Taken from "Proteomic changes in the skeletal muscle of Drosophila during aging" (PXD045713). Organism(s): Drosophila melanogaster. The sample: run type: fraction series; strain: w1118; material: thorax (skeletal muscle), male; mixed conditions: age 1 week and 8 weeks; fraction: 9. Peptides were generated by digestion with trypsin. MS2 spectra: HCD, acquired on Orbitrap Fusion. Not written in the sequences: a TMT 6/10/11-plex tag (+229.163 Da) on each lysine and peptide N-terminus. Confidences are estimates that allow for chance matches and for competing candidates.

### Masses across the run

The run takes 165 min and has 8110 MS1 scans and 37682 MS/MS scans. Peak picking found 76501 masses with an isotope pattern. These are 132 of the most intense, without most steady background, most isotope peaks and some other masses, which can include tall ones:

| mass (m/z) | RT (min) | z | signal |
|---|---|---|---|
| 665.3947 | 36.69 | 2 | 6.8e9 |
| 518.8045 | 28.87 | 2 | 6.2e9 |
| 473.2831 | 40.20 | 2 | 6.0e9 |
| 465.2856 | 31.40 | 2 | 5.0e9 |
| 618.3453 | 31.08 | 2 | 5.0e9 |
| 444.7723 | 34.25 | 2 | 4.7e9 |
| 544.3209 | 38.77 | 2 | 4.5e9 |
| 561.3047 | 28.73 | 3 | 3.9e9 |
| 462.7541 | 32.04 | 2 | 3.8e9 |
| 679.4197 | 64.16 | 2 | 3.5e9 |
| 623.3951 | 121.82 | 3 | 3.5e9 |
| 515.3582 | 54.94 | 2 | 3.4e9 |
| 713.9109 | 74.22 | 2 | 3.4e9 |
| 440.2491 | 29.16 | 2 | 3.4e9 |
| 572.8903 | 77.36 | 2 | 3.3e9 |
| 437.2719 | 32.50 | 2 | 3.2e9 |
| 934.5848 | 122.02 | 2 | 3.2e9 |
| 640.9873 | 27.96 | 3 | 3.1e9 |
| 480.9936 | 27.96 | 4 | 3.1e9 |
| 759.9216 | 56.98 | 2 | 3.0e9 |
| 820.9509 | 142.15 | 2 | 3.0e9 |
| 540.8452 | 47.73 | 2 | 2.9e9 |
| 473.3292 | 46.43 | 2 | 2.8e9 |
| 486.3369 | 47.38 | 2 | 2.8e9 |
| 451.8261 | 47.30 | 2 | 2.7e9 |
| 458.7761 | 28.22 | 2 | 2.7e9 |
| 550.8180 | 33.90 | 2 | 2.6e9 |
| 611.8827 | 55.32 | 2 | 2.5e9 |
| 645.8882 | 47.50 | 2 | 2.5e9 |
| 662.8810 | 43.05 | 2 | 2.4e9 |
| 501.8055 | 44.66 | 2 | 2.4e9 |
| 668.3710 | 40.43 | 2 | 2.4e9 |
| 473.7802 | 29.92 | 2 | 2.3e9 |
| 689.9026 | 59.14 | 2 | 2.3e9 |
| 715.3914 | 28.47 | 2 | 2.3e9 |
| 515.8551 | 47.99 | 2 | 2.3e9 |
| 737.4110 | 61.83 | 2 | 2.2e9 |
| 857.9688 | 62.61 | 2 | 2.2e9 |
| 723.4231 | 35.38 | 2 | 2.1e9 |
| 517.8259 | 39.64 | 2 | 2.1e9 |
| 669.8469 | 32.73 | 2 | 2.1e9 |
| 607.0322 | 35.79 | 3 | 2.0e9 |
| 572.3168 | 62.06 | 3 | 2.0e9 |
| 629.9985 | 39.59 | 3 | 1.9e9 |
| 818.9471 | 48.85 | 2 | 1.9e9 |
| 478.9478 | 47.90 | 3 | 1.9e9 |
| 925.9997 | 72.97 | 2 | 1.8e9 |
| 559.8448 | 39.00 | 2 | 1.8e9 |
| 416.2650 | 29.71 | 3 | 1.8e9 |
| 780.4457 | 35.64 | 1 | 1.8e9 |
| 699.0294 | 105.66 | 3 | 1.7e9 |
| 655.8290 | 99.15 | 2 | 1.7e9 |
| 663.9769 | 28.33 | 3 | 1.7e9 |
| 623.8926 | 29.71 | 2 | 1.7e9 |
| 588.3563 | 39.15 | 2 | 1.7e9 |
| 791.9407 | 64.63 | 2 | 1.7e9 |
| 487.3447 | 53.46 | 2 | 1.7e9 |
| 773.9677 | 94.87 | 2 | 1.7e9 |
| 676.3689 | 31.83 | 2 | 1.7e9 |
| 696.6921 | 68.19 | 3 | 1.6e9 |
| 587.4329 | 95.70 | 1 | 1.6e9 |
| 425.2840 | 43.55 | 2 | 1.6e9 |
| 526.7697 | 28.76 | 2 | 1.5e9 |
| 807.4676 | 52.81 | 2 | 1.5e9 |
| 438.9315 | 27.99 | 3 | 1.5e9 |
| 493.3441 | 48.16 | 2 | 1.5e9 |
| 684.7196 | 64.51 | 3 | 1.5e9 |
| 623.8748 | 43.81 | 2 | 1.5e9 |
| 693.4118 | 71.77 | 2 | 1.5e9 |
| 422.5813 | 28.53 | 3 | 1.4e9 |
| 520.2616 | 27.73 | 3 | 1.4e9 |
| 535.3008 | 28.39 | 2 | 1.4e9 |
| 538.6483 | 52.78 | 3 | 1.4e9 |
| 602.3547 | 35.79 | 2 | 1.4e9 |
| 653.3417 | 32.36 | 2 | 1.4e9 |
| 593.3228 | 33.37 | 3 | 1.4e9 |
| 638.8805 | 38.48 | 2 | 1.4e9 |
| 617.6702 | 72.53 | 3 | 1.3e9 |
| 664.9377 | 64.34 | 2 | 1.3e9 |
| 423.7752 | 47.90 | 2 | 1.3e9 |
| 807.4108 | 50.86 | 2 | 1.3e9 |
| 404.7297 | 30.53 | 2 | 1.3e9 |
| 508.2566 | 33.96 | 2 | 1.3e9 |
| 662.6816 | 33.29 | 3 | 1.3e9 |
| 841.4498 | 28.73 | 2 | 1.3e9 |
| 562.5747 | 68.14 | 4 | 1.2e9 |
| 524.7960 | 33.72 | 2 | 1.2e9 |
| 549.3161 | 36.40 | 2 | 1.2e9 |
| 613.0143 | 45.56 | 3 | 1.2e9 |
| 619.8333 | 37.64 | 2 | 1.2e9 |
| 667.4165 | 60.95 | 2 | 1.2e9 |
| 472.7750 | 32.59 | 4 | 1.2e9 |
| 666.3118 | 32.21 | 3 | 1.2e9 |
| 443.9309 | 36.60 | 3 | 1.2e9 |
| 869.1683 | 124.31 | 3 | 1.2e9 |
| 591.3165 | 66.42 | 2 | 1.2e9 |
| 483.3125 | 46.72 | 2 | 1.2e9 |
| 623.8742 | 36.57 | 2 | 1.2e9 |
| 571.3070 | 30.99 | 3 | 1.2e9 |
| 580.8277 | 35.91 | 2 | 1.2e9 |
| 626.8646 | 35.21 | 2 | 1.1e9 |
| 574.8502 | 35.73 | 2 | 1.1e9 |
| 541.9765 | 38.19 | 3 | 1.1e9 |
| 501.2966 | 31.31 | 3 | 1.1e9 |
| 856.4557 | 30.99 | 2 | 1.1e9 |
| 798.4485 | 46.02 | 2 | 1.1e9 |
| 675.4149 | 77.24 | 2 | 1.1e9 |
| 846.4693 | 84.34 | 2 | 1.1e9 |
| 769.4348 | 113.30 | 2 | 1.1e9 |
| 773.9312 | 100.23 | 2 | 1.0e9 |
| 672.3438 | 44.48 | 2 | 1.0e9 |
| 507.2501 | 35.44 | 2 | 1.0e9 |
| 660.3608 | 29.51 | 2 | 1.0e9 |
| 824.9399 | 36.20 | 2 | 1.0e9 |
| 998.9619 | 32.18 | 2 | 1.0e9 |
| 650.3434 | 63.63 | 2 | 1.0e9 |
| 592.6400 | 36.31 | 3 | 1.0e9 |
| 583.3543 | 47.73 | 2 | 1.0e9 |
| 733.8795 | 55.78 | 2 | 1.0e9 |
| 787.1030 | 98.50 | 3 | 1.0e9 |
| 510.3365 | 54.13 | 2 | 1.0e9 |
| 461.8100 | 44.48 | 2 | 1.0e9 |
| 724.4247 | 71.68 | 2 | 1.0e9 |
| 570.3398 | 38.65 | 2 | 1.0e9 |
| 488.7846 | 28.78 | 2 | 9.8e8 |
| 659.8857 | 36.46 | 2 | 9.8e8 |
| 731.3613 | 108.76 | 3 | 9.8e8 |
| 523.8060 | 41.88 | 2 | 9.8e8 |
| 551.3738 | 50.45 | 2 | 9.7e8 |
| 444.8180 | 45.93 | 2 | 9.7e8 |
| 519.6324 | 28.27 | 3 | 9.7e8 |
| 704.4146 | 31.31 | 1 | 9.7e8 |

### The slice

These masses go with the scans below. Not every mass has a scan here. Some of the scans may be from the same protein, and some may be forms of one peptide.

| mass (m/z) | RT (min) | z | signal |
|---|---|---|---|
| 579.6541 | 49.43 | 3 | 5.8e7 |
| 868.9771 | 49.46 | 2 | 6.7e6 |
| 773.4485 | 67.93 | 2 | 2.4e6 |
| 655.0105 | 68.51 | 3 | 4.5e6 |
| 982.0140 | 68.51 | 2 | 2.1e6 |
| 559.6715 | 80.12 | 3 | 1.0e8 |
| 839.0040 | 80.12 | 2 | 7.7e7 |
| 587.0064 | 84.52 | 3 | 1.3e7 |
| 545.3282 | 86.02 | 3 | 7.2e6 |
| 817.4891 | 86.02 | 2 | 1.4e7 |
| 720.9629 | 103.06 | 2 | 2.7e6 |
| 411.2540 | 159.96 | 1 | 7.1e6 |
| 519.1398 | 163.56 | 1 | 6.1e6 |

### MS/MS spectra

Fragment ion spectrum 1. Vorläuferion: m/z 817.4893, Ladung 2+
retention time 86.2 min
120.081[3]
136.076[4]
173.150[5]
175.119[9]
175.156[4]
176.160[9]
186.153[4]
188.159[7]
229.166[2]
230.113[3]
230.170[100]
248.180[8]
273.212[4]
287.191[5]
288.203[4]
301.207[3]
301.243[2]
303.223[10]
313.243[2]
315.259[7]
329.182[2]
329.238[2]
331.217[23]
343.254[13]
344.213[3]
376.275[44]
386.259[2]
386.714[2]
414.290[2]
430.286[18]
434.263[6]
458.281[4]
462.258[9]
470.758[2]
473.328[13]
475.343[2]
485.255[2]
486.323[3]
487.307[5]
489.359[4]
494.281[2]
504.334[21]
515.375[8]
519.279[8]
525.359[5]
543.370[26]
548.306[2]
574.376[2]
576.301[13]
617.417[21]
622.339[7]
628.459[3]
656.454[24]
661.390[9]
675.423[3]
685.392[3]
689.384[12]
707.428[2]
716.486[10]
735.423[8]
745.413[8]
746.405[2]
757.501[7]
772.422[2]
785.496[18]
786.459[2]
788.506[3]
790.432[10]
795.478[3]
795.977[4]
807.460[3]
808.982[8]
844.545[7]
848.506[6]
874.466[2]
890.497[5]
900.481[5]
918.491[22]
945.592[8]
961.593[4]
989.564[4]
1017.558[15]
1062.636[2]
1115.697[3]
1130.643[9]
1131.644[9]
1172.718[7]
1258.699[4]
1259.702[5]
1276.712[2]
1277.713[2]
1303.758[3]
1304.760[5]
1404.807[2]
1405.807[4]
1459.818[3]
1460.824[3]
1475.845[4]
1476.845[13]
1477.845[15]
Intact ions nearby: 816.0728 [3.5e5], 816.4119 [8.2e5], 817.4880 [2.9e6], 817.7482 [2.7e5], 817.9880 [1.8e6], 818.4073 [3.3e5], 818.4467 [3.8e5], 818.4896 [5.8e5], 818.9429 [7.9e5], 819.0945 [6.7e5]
Rank 1: TMGGLTQVLQK
Reliability: 0.99
Competing matches: n/a
Assignments: 230.170 is tag ion | 303.223 is a(1) | 329.182 is int(TQV) | 331.217 is b(1) | 376.275 is y(1) | 434.263 is a(2) | 462.258 is b(2) | 486.323 is y(2)-H2O | 487.307 is y(2)-NH3 | 504.334 is y(2) | 519.279 is b(3) | 548.306 is a(4) | 576.301 is b(4) | 617.417 is y(3) | 661.390 is a(5) | 689.384 is b(5) | 716.486 is y(4) | 772.422 is b(6)-H2O | 790.432 is b(6) | 808.982 is parent-NH3²⁺ | 844.545 is y(5) | 890.497 is a(7) | 900.481 is b(7)-H2O | 918.491 is b(7) | 945.592 is y(6) | 989.564 is a(8) | 1017.558 is b(8) | 1115.697 is y(8) | 1130.643 is b(9) | 1131.644 is b(9) iso1 | 1172.718 is y(9) | 1258.699 is b(10) | 1259.702 is b(10) iso1 | 1303.758 is y(10) | 1304.760 is y(10) iso1

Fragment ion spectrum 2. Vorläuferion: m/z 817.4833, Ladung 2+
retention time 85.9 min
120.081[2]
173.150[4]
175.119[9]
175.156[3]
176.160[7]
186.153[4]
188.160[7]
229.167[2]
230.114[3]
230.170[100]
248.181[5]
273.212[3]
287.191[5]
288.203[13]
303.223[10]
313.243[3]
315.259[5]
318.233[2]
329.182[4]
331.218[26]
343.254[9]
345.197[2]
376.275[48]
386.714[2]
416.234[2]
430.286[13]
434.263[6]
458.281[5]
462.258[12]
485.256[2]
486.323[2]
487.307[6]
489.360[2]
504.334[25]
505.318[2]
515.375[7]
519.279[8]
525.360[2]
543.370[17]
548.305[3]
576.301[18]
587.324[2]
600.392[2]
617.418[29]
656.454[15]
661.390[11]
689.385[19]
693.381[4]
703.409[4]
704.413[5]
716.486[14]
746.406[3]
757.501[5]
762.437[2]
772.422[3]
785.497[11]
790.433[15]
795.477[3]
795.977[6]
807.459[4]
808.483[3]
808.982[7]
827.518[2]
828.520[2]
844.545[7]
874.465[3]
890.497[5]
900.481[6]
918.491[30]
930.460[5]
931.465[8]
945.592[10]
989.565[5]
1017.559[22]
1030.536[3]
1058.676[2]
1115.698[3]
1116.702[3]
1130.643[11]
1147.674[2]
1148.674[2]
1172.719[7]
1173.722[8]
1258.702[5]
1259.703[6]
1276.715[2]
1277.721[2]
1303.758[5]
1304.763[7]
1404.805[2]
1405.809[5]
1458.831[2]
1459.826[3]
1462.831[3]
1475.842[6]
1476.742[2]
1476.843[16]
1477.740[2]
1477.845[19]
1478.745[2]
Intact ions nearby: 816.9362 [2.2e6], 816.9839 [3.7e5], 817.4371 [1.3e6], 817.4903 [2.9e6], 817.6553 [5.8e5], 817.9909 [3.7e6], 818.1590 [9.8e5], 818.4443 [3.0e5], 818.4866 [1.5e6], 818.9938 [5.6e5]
The same precursor as scan 1 and at about the same time. Shared peaks include scan 1's y(2), y(3), y(4), y(5), y(6), y(8), y(9) and y(10).
Rank 1: TMGGLTQVLQK
Reliability: 0.90
Competing matches: n/a
Assignments: 230.114 is int(TQ) | 230.170 is tag ion | 303.223 is a(1) | 329.182 is int(TQV) | 331.218 is b(1) | 376.275 is y(1) | 434.263 is a(2) | 462.258 is b(2) | 486.323 is y(2)-H2O | 487.307 is y(2)-NH3 | 504.334 is y(2) | 519.279 is b(3) | 548.305 is a(4) | 576.301 is b(4) | 600.392 is y(3)-NH3 | 617.418 is y(3) | 661.390 is a(5) | 689.385 is b(5) | 716.486 is y(4) | 762.437 is a(6) | 772.422 is b(6)-H2O | 790.433 is b(6) | 808.483 is parent-H2O²⁺ | 808.982 is parent-NH3²⁺ | 827.518 is y(5)-NH3 | 828.520 is y(5)-NH3 iso1 | 844.545 is y(5) | 890.497 is a(7) | 900.481 is b(7)-H2O | 918.491 is b(7) | 945.592 is y(6) | 989.565 is a(8) | 1017.559 is b(8) | 1058.676 is y(7) | 1115.698 is y(8) | 1116.702 is y(8) iso1 | 1130.643 is b(9) | 1172.719 is y(9) | 1173.722 is y(9) iso1 | 1258.702 is b(10) | 1259.703 is b(10) iso1 | 1303.758 is y(10) | 1304.763 is y(10) iso1

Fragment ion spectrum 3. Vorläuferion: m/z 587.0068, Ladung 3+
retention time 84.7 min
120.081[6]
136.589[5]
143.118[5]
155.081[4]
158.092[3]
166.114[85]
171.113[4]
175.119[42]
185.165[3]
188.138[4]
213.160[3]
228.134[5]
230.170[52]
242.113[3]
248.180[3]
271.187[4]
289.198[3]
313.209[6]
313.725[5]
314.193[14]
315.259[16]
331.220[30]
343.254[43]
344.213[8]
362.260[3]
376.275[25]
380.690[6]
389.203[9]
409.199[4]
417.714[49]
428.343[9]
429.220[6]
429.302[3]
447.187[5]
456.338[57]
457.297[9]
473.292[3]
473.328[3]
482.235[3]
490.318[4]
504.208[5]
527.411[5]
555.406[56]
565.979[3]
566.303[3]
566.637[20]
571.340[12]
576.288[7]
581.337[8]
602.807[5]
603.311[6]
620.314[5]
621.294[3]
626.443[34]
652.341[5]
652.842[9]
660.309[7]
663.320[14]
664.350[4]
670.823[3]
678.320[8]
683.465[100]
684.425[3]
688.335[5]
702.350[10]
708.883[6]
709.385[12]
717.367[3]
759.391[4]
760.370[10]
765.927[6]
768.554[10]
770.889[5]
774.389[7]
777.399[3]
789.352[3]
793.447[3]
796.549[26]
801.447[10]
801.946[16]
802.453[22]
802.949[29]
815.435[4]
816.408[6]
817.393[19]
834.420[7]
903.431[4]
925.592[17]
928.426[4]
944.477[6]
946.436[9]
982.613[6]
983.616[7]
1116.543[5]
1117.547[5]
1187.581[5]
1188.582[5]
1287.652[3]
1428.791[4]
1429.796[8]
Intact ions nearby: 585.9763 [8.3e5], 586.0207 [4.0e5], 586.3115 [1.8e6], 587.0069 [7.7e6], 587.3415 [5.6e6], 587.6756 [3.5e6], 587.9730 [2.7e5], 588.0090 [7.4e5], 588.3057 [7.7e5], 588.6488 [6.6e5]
Rank 1: LIVAGLEGPSFDRR
Reliability: 0.99
Competing matches: n/a
Assignments: 120.081 is imm F | 143.118 is int(VA-CO) | 155.081 is int(GP) | 158.092 is y(1)-NH3 | 166.114 is y(2)²⁺ | 171.113 is int(VA) | 175.119 is y(1) | 185.165 is int(IV-CO) | 213.160 is int(IV) | 228.134 is int(VAG) | 230.170 is tag ion | 242.113 is int(GPS) | 313.209 is y(2)-H2O | 314.193 is y(2)-NH3 | 315.259 is a(1) | 331.220 is y(2) | 343.254 is b(1) | 380.690 is y(6)-NH3²⁺ | 389.203 is y(6)²⁺ | 409.199 is y(7)-NH3²⁺ | 417.714 is y(7)²⁺ | 428.343 is a(2) | 429.220 is y(3)-NH3 | 447.187 is int(PSFD) | 456.338 is b(2) | 482.235 is y(8)²⁺ | 527.411 is a(3) | 555.406 is b(3) | 576.288 is y(4)-NH3 | 602.807 is y(11)²⁺ | 603.311 is y(11)²⁺ iso1 | 626.443 is b(4) | 652.341 is y(12)²⁺ | 663.320 is y(5)-NH3 | 683.465 is b(5) | 708.883 is y(13)²⁺ | 759.391 is y(6)-H2O | 760.370 is y(6)-NH3 | 768.554 is a(6) | 777.399 is y(6) | 796.549 is b(6) | 816.408 is y(7)-H2O | 817.393 is y(7)-NH3 | 834.420 is y(7) | 925.592 is b(7) | 946.436 is y(8)-NH3 | 982.613 is b(8) | 983.616 is b(8) iso1 | 1116.543 is y(10)-NH3 | 1117.547 is y(10)-NH3 iso1 | 1187.581 is y(11)-NH3 | 1188.582 is y(11)-NH3 iso1 | 1428.791 is b(12)

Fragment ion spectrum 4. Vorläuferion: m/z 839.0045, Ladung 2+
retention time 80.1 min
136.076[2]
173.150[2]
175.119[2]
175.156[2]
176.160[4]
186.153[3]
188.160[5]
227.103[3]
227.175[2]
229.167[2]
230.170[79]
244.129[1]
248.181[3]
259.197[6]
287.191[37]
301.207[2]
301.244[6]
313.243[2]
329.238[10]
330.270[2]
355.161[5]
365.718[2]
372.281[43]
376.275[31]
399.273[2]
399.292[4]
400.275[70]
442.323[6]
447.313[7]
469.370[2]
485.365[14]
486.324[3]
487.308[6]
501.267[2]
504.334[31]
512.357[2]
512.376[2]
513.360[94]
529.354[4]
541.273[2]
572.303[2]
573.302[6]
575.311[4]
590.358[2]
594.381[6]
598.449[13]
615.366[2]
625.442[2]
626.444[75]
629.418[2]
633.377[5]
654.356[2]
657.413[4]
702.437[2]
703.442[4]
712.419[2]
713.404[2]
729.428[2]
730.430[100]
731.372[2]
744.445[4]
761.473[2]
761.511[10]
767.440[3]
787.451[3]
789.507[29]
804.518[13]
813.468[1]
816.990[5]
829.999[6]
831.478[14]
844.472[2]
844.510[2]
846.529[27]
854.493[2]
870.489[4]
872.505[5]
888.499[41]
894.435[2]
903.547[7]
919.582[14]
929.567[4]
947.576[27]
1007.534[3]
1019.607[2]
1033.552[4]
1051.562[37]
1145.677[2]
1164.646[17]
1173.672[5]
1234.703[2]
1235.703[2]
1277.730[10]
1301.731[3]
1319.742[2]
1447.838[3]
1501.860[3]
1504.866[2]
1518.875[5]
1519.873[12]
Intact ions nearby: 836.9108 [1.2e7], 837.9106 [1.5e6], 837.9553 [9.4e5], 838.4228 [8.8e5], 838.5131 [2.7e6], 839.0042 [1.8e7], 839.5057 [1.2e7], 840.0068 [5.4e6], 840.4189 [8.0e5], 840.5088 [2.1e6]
Rank 1: GILLYGTPEQK
Reliability: 0.99
Competing matches: n/a
Assignments: 136.076 is imm Y | 227.103 is int(PE) | 227.175 is int(IL) | 230.170 is tag ion | 259.197 is a(1) | 287.191 is b(1) | 355.161 is int(PEQ) | 372.281 is a(2) | 376.275 is y(1) | 400.275 is b(2) | 485.365 is a(3) | 486.324 is y(2)-H2O | 487.308 is y(2)-NH3 | 504.334 is y(2) | 513.360 is b(3) | 598.449 is a(4) | 615.366 is y(3)-H2O | 626.444 is b(4) | 633.377 is y(3) | 712.419 is y(4)-H2O | 713.404 is y(4)-NH3 | 730.430 is y(4) | 761.511 is a(5) | 789.507 is b(5) | 813.468 is y(5)-H2O | 829.999 is parent-H2O²⁺ | 831.478 is y(5) | 846.529 is b(6) | 870.489 is y(6)-H2O | 888.499 is y(6) | 919.582 is a(7) | 929.567 is b(7)-H2O | 947.576 is b(7) | 1033.552 is y(7)-H2O | 1051.562 is y(7) | 1145.677 is a(9) | 1164.646 is y(8) | 1173.672 is b(9) | 1277.730 is y(9) | 1301.731 is b(10)

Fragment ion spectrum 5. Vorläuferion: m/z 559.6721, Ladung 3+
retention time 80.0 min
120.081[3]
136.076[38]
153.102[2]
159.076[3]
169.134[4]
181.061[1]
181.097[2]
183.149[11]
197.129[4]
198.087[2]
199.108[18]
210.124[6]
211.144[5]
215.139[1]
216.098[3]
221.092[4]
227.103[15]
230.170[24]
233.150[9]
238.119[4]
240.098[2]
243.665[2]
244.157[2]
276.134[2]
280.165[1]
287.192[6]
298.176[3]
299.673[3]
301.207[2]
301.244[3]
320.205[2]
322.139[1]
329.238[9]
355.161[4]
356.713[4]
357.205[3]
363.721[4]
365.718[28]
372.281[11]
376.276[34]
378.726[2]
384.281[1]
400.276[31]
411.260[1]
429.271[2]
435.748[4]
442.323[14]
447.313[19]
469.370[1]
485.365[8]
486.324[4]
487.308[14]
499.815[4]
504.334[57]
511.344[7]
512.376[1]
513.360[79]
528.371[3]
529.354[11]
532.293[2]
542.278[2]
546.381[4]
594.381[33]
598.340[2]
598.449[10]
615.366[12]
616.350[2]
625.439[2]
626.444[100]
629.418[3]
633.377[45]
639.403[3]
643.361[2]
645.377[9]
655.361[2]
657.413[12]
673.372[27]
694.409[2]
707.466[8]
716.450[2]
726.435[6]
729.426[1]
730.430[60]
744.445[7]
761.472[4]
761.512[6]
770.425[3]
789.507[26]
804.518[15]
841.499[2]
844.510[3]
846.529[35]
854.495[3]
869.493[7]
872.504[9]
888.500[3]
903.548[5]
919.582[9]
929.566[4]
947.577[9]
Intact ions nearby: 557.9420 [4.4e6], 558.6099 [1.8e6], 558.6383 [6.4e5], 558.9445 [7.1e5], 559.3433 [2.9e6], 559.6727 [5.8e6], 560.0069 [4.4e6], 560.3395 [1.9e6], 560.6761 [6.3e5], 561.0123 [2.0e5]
Same neutral mass as scan 4, in a different charge state and at about the same time. The peaks in common include scan 4's b(5), b(6), b(7), y(1), y(2), y(3), y(4) and y(6).
Rank 1: GILLYGTPEQK
Reliability: 0.99
Competing matches: n/a
Assignments: 136.076 is imm Y | 159.076 is int(GT) | 181.097 is int(TP-H2O) | 199.108 is int(TP) | 221.092 is int(YG) | 227.103 is int(PE) | 230.170 is tag ion | 244.157 is y(2)-NH3²⁺ | 287.192 is b(1) | 322.139 is int(YGT) | 355.161 is int(PEQ) | 356.713 is y(4)-H2O²⁺ | 357.205 is y(4)-NH3²⁺ | 365.718 is y(4)²⁺ | 372.281 is a(2) | 376.276 is y(1) | 400.276 is b(2) | 435.748 is y(6)-H2O²⁺ | 485.365 is a(3) | 486.324 is y(2)-H2O | 487.308 is y(2)-NH3 | 504.334 is y(2) | 513.360 is b(3) | 598.449 is a(4) | 615.366 is y(3)-H2O | 616.350 is y(3)-NH3 | 626.444 is b(4) | 633.377 is y(3) | 730.430 is y(4) | 761.512 is a(5) | 789.507 is b(5) | 846.529 is b(6) | 888.500 is y(6) | 919.582 is a(7) | 929.566 is b(7)-H2O | 947.577 is b(7)

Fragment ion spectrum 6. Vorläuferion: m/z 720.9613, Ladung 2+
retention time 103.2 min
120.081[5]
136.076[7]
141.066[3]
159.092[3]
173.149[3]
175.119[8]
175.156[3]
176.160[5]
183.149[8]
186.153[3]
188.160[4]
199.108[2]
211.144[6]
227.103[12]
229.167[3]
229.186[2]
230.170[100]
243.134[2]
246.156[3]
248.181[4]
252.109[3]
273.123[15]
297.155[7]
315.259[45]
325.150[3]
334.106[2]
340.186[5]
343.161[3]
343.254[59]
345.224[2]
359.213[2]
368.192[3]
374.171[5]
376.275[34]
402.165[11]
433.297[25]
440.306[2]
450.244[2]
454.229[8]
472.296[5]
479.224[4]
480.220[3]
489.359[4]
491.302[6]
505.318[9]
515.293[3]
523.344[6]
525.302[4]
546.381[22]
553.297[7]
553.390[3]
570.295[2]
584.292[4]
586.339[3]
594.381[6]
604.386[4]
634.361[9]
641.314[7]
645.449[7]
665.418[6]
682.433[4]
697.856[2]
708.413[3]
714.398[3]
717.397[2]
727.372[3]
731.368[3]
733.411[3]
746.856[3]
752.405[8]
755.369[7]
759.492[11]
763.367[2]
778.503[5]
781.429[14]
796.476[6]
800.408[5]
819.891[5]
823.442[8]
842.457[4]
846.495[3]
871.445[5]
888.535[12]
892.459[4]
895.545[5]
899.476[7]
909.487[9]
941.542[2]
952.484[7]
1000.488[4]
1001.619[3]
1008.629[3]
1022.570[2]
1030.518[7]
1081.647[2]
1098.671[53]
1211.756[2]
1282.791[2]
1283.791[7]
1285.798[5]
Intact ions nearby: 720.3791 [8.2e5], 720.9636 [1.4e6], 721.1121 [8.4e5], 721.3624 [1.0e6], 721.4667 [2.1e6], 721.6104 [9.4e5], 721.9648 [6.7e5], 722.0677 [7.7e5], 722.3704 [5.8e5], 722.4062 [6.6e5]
Rank 1: IPIENVLGK
Reliability: 0.99
Competing matches: n/a
Assignments: 230.170 is tag ion | 315.259 is a(1) | 325.150 is int(ENV-H2O) | 340.186 is int(PIE) | 343.161 is int(ENV) | 343.254 is b(1) | 376.275 is y(1) | 433.297 is y(2) | 440.306 is b(2) | 454.229 is int(PIEN) | 546.381 is y(3) | 553.297 is int(PIENV) | 553.390 is b(3) | 645.449 is y(4) | 682.433 is b(4) | 759.492 is y(5) | 796.476 is b(5) | 888.535 is y(6) | 895.545 is b(6) | 1001.619 is y(7) | 1008.629 is b(7) | 1081.647 is y(8)-NH3 | 1098.671 is y(8)

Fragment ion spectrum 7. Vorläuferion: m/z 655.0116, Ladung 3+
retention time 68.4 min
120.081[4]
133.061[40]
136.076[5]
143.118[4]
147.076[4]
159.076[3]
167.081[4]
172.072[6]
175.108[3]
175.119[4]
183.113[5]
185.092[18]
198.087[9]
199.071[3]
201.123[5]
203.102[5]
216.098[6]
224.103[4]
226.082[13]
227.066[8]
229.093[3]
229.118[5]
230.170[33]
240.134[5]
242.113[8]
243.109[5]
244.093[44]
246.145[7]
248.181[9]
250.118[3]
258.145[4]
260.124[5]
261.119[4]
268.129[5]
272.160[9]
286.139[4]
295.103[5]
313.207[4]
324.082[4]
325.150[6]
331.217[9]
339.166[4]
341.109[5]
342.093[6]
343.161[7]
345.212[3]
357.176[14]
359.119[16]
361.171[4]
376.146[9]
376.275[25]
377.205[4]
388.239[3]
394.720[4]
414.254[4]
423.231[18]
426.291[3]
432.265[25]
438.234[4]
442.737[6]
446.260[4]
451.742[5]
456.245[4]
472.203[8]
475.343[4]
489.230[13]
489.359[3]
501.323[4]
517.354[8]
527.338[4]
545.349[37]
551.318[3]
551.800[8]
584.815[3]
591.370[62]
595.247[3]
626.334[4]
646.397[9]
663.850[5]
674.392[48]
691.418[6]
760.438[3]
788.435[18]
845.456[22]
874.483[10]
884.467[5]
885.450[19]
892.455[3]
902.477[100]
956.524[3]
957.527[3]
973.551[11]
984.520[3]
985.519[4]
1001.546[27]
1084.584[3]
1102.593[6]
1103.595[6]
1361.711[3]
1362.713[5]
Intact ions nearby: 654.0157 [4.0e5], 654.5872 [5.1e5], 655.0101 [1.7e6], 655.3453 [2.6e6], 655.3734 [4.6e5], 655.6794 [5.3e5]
Rank 1: TTLENGGVTTTGILDQN
Reliability: 0.99
Competing matches: n/a
Assignments: 133.061 is y(1) | 159.076 is int(TG) | 172.072 is int(NG) | 175.108 is int(TT-CO) | 183.113 is int(VT-H2O) | 185.092 is int(TT-H2O) | 201.123 is int(VT) | 203.102 is int(TT) | 229.093 is int(NGG) | 229.118 is int(LD) | 230.170 is tag ion | 240.134 is int(GVT-H2O) | 242.113 is int(TTG-H2O) | 243.109 is y(2)-H2O | 244.093 is y(2)-NH3 | 258.145 is int(GVT) | 260.124 is int(TTG) | 261.119 is y(2) | 272.160 is int(TGI) | 331.217 is b(1) | 339.166 is int(LEN-H2O) | 357.176 is int(LEN) | 359.119 is y(3)-NH3 | 361.171 is int(TTTG) | 376.146 is y(3) | 414.254 is b(2)-H2O | 432.265 is b(2) | 472.203 is y(4)-NH3 | 489.230 is y(4) | 517.354 is a(3) | 527.338 is b(3)-H2O | 545.349 is b(3) | 646.397 is a(4) | 674.392 is b(4) | 760.438 is a(5) | 788.435 is b(5) | 845.456 is b(6) | 874.483 is a(7) | 884.467 is b(7)-H2O | 885.450 is b(7)-NH3 | 902.477 is b(7) | 973.551 is a(8) | 984.520 is b(8)-NH3 | 1001.546 is b(8) | 1084.584 is b(9)-H2O | 1102.593 is b(9) | 1103.595 is b(9) iso1 | 1361.711 is b(12) | 1362.713 is b(12) iso1

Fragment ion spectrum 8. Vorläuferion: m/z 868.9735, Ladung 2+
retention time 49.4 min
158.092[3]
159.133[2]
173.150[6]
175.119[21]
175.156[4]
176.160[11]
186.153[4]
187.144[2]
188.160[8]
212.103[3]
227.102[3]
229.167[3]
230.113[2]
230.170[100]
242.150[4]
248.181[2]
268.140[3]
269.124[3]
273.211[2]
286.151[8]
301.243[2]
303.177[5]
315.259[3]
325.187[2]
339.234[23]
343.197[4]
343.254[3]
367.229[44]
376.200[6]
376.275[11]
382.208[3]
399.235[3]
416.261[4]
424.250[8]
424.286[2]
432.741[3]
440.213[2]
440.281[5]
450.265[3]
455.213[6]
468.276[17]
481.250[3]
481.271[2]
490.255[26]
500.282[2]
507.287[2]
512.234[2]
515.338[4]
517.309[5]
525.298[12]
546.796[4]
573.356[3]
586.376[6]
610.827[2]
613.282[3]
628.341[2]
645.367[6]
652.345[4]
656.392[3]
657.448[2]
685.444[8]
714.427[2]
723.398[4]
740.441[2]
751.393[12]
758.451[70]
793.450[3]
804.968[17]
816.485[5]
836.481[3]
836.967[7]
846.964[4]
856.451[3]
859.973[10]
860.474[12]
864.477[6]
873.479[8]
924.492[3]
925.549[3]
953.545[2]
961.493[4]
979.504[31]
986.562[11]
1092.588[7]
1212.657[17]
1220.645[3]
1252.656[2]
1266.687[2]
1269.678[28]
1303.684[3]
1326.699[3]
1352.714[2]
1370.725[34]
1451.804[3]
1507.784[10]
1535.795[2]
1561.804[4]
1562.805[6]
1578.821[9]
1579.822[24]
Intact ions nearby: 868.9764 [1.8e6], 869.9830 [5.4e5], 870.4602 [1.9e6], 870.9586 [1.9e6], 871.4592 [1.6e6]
Rank 1: HTGPEIDIQTLQR
Reliability: 0.90
Competing matches: n/a
Assignments: 158.092 is y(1)-NH3 | 175.119 is y(1) | 212.103 is int(QT-H2O) | 227.102 is int(PE) | 230.113 is int(QT) | 230.170 is tag ion | 242.150 is int(IQ) | 286.151 is y(2)-NH3 | 303.177 is y(2) | 325.187 is int(IQT-H2O) | 339.234 is a(1) | 343.197 is int(IQT) | 367.229 is b(1) | 399.235 is y(3)-NH3 | 416.261 is y(3) | 432.741 is b(6)²⁺ | 440.281 is a(2) | 450.265 is b(2)-H2O | 455.213 is int(PEID) | 468.276 is b(2) | 481.250 is b(7)-H2O²⁺ | 490.255 is b(7)²⁺ | 500.282 is y(4)-NH3 | 507.287 is b(3)-H2O | 517.309 is y(4) | 525.298 is b(3) | 546.796 is b(8)²⁺ | 610.827 is b(9)²⁺ | 628.341 is y(5)-NH3 | 645.367 is y(5) | 652.345 is b(10)-H2O²⁺ | 723.398 is a(5) | 740.441 is y(6)-H2O | 751.393 is b(5) | 758.451 is y(6) | 836.481 is a(6) | 856.451 is y(7)-NH3 | 859.973 is parent-H2O²⁺ | 860.474 is parent-H2O²⁺ iso1 | 864.477 is b(6) | 873.479 is y(7) | 961.493 is b(7)-H2O | 979.504 is b(7) | 986.562 is y(8) | 1092.588 is b(8) | 1212.657 is y(10) | 1220.645 is b(9) | 1252.656 is y(11)-NH3 | 1269.678 is y(11) | 1303.684 is b(10)-H2O | 1352.714 is y(12)-H2O | 1370.725 is y(12)

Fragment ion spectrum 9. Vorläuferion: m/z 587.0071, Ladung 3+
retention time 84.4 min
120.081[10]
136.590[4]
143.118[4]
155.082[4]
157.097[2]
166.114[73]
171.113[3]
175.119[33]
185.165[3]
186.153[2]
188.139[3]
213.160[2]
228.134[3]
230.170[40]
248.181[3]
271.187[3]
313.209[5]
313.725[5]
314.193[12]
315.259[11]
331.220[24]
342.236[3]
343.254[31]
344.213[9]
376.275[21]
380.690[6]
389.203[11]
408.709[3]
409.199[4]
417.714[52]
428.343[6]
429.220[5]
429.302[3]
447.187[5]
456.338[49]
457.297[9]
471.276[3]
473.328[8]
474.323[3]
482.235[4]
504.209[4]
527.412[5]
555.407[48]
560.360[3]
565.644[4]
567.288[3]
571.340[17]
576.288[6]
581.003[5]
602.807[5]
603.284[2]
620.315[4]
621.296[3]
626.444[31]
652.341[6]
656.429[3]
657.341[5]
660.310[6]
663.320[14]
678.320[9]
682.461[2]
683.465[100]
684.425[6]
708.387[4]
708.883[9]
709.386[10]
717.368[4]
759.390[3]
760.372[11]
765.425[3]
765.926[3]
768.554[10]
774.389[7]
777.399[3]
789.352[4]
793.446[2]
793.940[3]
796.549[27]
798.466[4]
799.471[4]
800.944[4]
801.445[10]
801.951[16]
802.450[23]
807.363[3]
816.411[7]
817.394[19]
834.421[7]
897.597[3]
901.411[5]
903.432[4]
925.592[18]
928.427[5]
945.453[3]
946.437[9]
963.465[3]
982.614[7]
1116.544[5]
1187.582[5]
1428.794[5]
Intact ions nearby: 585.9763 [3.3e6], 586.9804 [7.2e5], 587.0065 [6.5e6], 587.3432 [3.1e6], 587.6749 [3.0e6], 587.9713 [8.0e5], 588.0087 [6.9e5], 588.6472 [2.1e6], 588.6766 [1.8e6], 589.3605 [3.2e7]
The same precursor as scan 3 and at about the same time. The peaks in common include that scan's y(6), y(6)²⁺, y(7), y(7)²⁺, y(8)²⁺, y(11)²⁺, y(12)²⁺ and y(13)²⁺.
Rank 1: LIVAGLEGPSFDRR
Reliability: 0.99
Competing matches: n/a
Assignments: 120.081 is imm F | 143.118 is int(VA-CO) | 155.082 is int(GP) | 166.114 is y(2)²⁺ | 171.113 is int(VA) | 175.119 is y(1) | 185.165 is int(IV-CO) | 213.160 is int(IV) | 228.134 is int(VAG) | 230.170 is tag ion | 313.209 is y(2)-H2O | 314.193 is y(2)-NH3 | 315.259 is a(1) | 331.220 is y(2) | 343.254 is b(1) | 380.690 is y(6)-NH3²⁺ | 389.203 is y(6)²⁺ | 408.709 is y(7)-H2O²⁺ | 409.199 is y(7)-NH3²⁺ | 417.714 is y(7)²⁺ | 428.343 is a(2) | 429.220 is y(3)-NH3 | 447.187 is int(PSFD) | 456.338 is b(2) | 482.235 is y(8)²⁺ | 527.412 is a(3) | 555.407 is b(3) | 567.288 is y(10)²⁺ | 576.288 is y(4)-NH3 | 581.003 is parent-H2O³⁺ | 602.807 is y(11)²⁺ | 603.284 is int(PSFDR) | 626.444 is b(4) | 652.341 is y(12)²⁺ | 663.320 is y(5)-NH3 | 683.465 is b(5) | 708.883 is y(13)²⁺ | 709.386 is y(13)²⁺ iso1 | 759.390 is y(6)-H2O | 760.372 is y(6)-NH3 | 768.554 is a(6) | 777.399 is y(6) | 796.549 is b(6) | 816.411 is y(7)-H2O | 817.394 is y(7)-NH3 | 834.421 is y(7) | 897.597 is a(7) | 925.592 is b(7) | 945.453 is y(8)-H2O | 946.437 is y(8)-NH3 | 963.465 is y(8) | 982.614 is b(8) | 1116.544 is y(10)-NH3 | 1187.582 is y(11)-NH3 | 1428.794 is b(12)

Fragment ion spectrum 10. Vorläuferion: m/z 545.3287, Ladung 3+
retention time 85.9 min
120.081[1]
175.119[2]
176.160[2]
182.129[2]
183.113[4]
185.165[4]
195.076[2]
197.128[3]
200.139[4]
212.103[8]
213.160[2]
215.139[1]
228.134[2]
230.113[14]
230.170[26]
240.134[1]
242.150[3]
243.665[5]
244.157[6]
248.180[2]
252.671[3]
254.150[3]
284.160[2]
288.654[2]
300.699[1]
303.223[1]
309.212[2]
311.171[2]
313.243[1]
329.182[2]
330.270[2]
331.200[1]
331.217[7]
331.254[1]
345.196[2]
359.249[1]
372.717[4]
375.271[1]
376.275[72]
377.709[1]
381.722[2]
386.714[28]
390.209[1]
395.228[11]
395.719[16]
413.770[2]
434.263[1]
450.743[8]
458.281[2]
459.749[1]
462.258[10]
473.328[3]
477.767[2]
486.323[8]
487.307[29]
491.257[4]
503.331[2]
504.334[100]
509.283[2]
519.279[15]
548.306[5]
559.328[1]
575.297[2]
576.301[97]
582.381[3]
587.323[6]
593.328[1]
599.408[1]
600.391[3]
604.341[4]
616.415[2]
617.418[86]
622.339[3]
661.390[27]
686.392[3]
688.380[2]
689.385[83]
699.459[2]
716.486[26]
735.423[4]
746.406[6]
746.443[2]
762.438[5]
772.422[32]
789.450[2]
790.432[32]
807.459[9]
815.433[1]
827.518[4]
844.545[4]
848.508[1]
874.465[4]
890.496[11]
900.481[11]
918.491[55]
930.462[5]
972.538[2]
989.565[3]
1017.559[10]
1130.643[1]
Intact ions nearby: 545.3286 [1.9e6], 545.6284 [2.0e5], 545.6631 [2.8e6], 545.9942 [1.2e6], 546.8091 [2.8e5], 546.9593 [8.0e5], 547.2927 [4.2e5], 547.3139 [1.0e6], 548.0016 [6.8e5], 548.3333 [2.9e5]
Same neutral mass as scan 1, at another charge and at about the same time. The peaks in common include scan 1's b(7), b(8), b(9), y(1), y(2), y(3), y(4) and y(5).
Rank 1: TMGGLTQVLQK
Reliability: 0.99
Competing matches: n/a
Assignments: 185.165 is int(VL-CO) | 197.128 is int(LT-H2O) | 200.139 is int(QV-CO) | 212.103 is int(TQ-H2O) | 213.160 is int(VL) | 215.139 is int(LT) | 228.134 is int(QV) | 230.113 is int(TQ) | 230.170 is tag ion | 242.150 is int(LQ) | 244.157 is y(2)-NH3²⁺ | 252.671 is y(2)²⁺ | 300.699 is y(3)-NH3²⁺ | 303.223 is a(1) | 309.212 is y(3)²⁺ | 311.171 is int(TQV-H2O) | 329.182 is int(TQV) | 331.217 is b(1) | 359.249 is y(1)-NH3 | 376.275 is y(1) | 434.263 is a(2) | 462.258 is b(2) | 486.323 is y(2)-H2O | 487.307 is y(2)-NH3 | 504.334 is y(2) | 519.279 is b(3) | 548.306 is a(4) | 576.301 is b(4) | 599.408 is y(3)-H2O | 600.391 is y(3)-NH3 | 617.418 is y(3) | 661.390 is a(5) | 689.385 is b(5) | 699.459 is y(4)-NH3 | 716.486 is y(4) | 762.438 is a(6) | 772.422 is b(6)-H2O | 790.432 is b(6) | 827.518 is y(5)-NH3 | 844.545 is y(5) | 890.496 is a(7) | 900.481 is b(7)-H2O | 918.491 is b(7) | 989.565 is a(8) | 1017.559 is b(8) | 1130.643 is b(9)
Further peaks fit a co-eluting peptide: LDEVEDVLTTNR/3 at m/z 544.96, with 175.119 is y(1) | 390.209 is y(3) | 458.281 is b(2) | 491.257 is y(4) | 587.323 is b(3) | 604.341 is y(5) | 686.392 is b(4) | 815.433 is b(5) | 930.462 is b(6)

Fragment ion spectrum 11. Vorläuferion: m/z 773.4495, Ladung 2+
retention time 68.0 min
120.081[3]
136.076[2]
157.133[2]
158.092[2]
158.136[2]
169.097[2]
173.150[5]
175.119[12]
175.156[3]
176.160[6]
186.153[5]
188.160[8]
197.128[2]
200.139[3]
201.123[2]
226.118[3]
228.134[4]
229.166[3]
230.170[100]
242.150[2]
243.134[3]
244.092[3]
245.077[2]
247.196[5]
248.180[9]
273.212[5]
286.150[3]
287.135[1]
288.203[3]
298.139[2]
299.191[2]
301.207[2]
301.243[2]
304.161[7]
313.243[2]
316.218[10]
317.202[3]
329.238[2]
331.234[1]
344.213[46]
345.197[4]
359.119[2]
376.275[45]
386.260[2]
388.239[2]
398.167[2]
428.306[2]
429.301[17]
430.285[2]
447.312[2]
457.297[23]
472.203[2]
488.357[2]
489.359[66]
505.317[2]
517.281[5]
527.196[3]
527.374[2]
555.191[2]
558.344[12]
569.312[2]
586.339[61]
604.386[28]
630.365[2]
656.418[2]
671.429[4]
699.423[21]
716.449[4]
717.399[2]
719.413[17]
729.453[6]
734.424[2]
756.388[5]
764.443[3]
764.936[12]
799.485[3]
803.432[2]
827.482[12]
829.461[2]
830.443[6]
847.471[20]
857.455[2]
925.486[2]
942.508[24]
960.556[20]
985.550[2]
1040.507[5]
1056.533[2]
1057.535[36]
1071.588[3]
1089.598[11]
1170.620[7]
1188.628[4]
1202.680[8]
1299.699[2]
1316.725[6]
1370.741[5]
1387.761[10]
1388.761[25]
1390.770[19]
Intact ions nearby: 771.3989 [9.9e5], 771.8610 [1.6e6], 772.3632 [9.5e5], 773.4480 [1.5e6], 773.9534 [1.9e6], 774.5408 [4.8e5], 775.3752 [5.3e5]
Rank 1: NLELQDDLK
Reliability: 0.99
Competing matches: n/a
Assignments: 230.170 is tag ion | 242.150 is int(LQ) | 243.134 is int(LE) | 244.092 is int(QD) | 316.218 is a(1) | 344.213 is b(1) | 359.119 is int(QDD) | 376.275 is y(1) | 429.301 is a(2) | 457.297 is b(2) | 472.203 is int(LQDD) | 489.359 is y(2) | 558.344 is a(3) | 569.312 is b(3)-NH3 | 586.339 is b(3) | 604.386 is y(3) | 671.429 is a(4) | 699.423 is b(4) | 719.413 is y(4) | 764.443 is parent-H2O²⁺ | 764.936 is parent-NH3²⁺ | 799.485 is a(5) | 827.482 is b(5) | 829.461 is y(5)-H2O | 830.443 is y(5)-NH3 | 847.471 is y(5) | 925.486 is b(6)-NH3 | 942.508 is b(6) | 960.556 is y(6) | 1040.507 is b(7)-NH3 | 1057.535 is b(7) | 1071.588 is y(7)-H2O | 1089.598 is y(7) | 1170.620 is b(8) | 1202.680 is y(8)

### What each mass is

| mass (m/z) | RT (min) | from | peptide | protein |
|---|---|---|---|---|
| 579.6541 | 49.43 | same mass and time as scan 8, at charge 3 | HTGPEIDIQTLQR | pain |
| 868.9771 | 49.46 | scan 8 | HTGPEIDIQTLQR | pain |
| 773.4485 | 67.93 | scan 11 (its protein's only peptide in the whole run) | NLELQDDLK | Mad1 (rests on one peptide) |
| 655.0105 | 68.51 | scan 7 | TTLENGGVTTTGILDQN | Very long-chain specific acyl-CoA dehydrogenase, mitochondrial (C9QPI7) |
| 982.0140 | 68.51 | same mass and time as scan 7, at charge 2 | TTLENGGVTTTGILDQN | Very long-chain specific acyl-CoA dehydrogenase, mitochondrial (C9QPI7) |
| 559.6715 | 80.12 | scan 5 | GILLYGTPEQK | Very long-chain specific acyl-CoA dehydrogenase, mitochondrial (C9QPI7) |
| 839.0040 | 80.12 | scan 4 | GILLYGTPEQK | Very long-chain specific acyl-CoA dehydrogenase, mitochondrial (C9QPI7) |
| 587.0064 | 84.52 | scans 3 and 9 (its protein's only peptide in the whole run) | LIVAGLEGPSFDRR | TA01584p (A9UNE3) (rests on one peptide) |
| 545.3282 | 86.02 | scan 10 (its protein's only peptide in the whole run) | TMGGLTQVLQK | GH27380p (Q95T33) (rests on one peptide) |
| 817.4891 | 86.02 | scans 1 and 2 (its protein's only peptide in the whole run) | TMGGLTQVLQK | GH27380p (Q95T33) (rests on one peptide) |
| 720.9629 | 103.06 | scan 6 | IPIENVLGK | Very long-chain specific acyl-CoA dehydrogenase, mitochondrial (C9QPI7) |
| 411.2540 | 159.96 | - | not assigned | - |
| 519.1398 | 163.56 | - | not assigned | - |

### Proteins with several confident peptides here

- Scans 4, 5, 6 and 7: 3 peptides of Very long-chain specific acyl-CoA dehydrogenase, mitochondrial (CG7461-RB, C9QPI7). These scans cover residues 178-188, 307-315 and 628-644 of its 644 residues.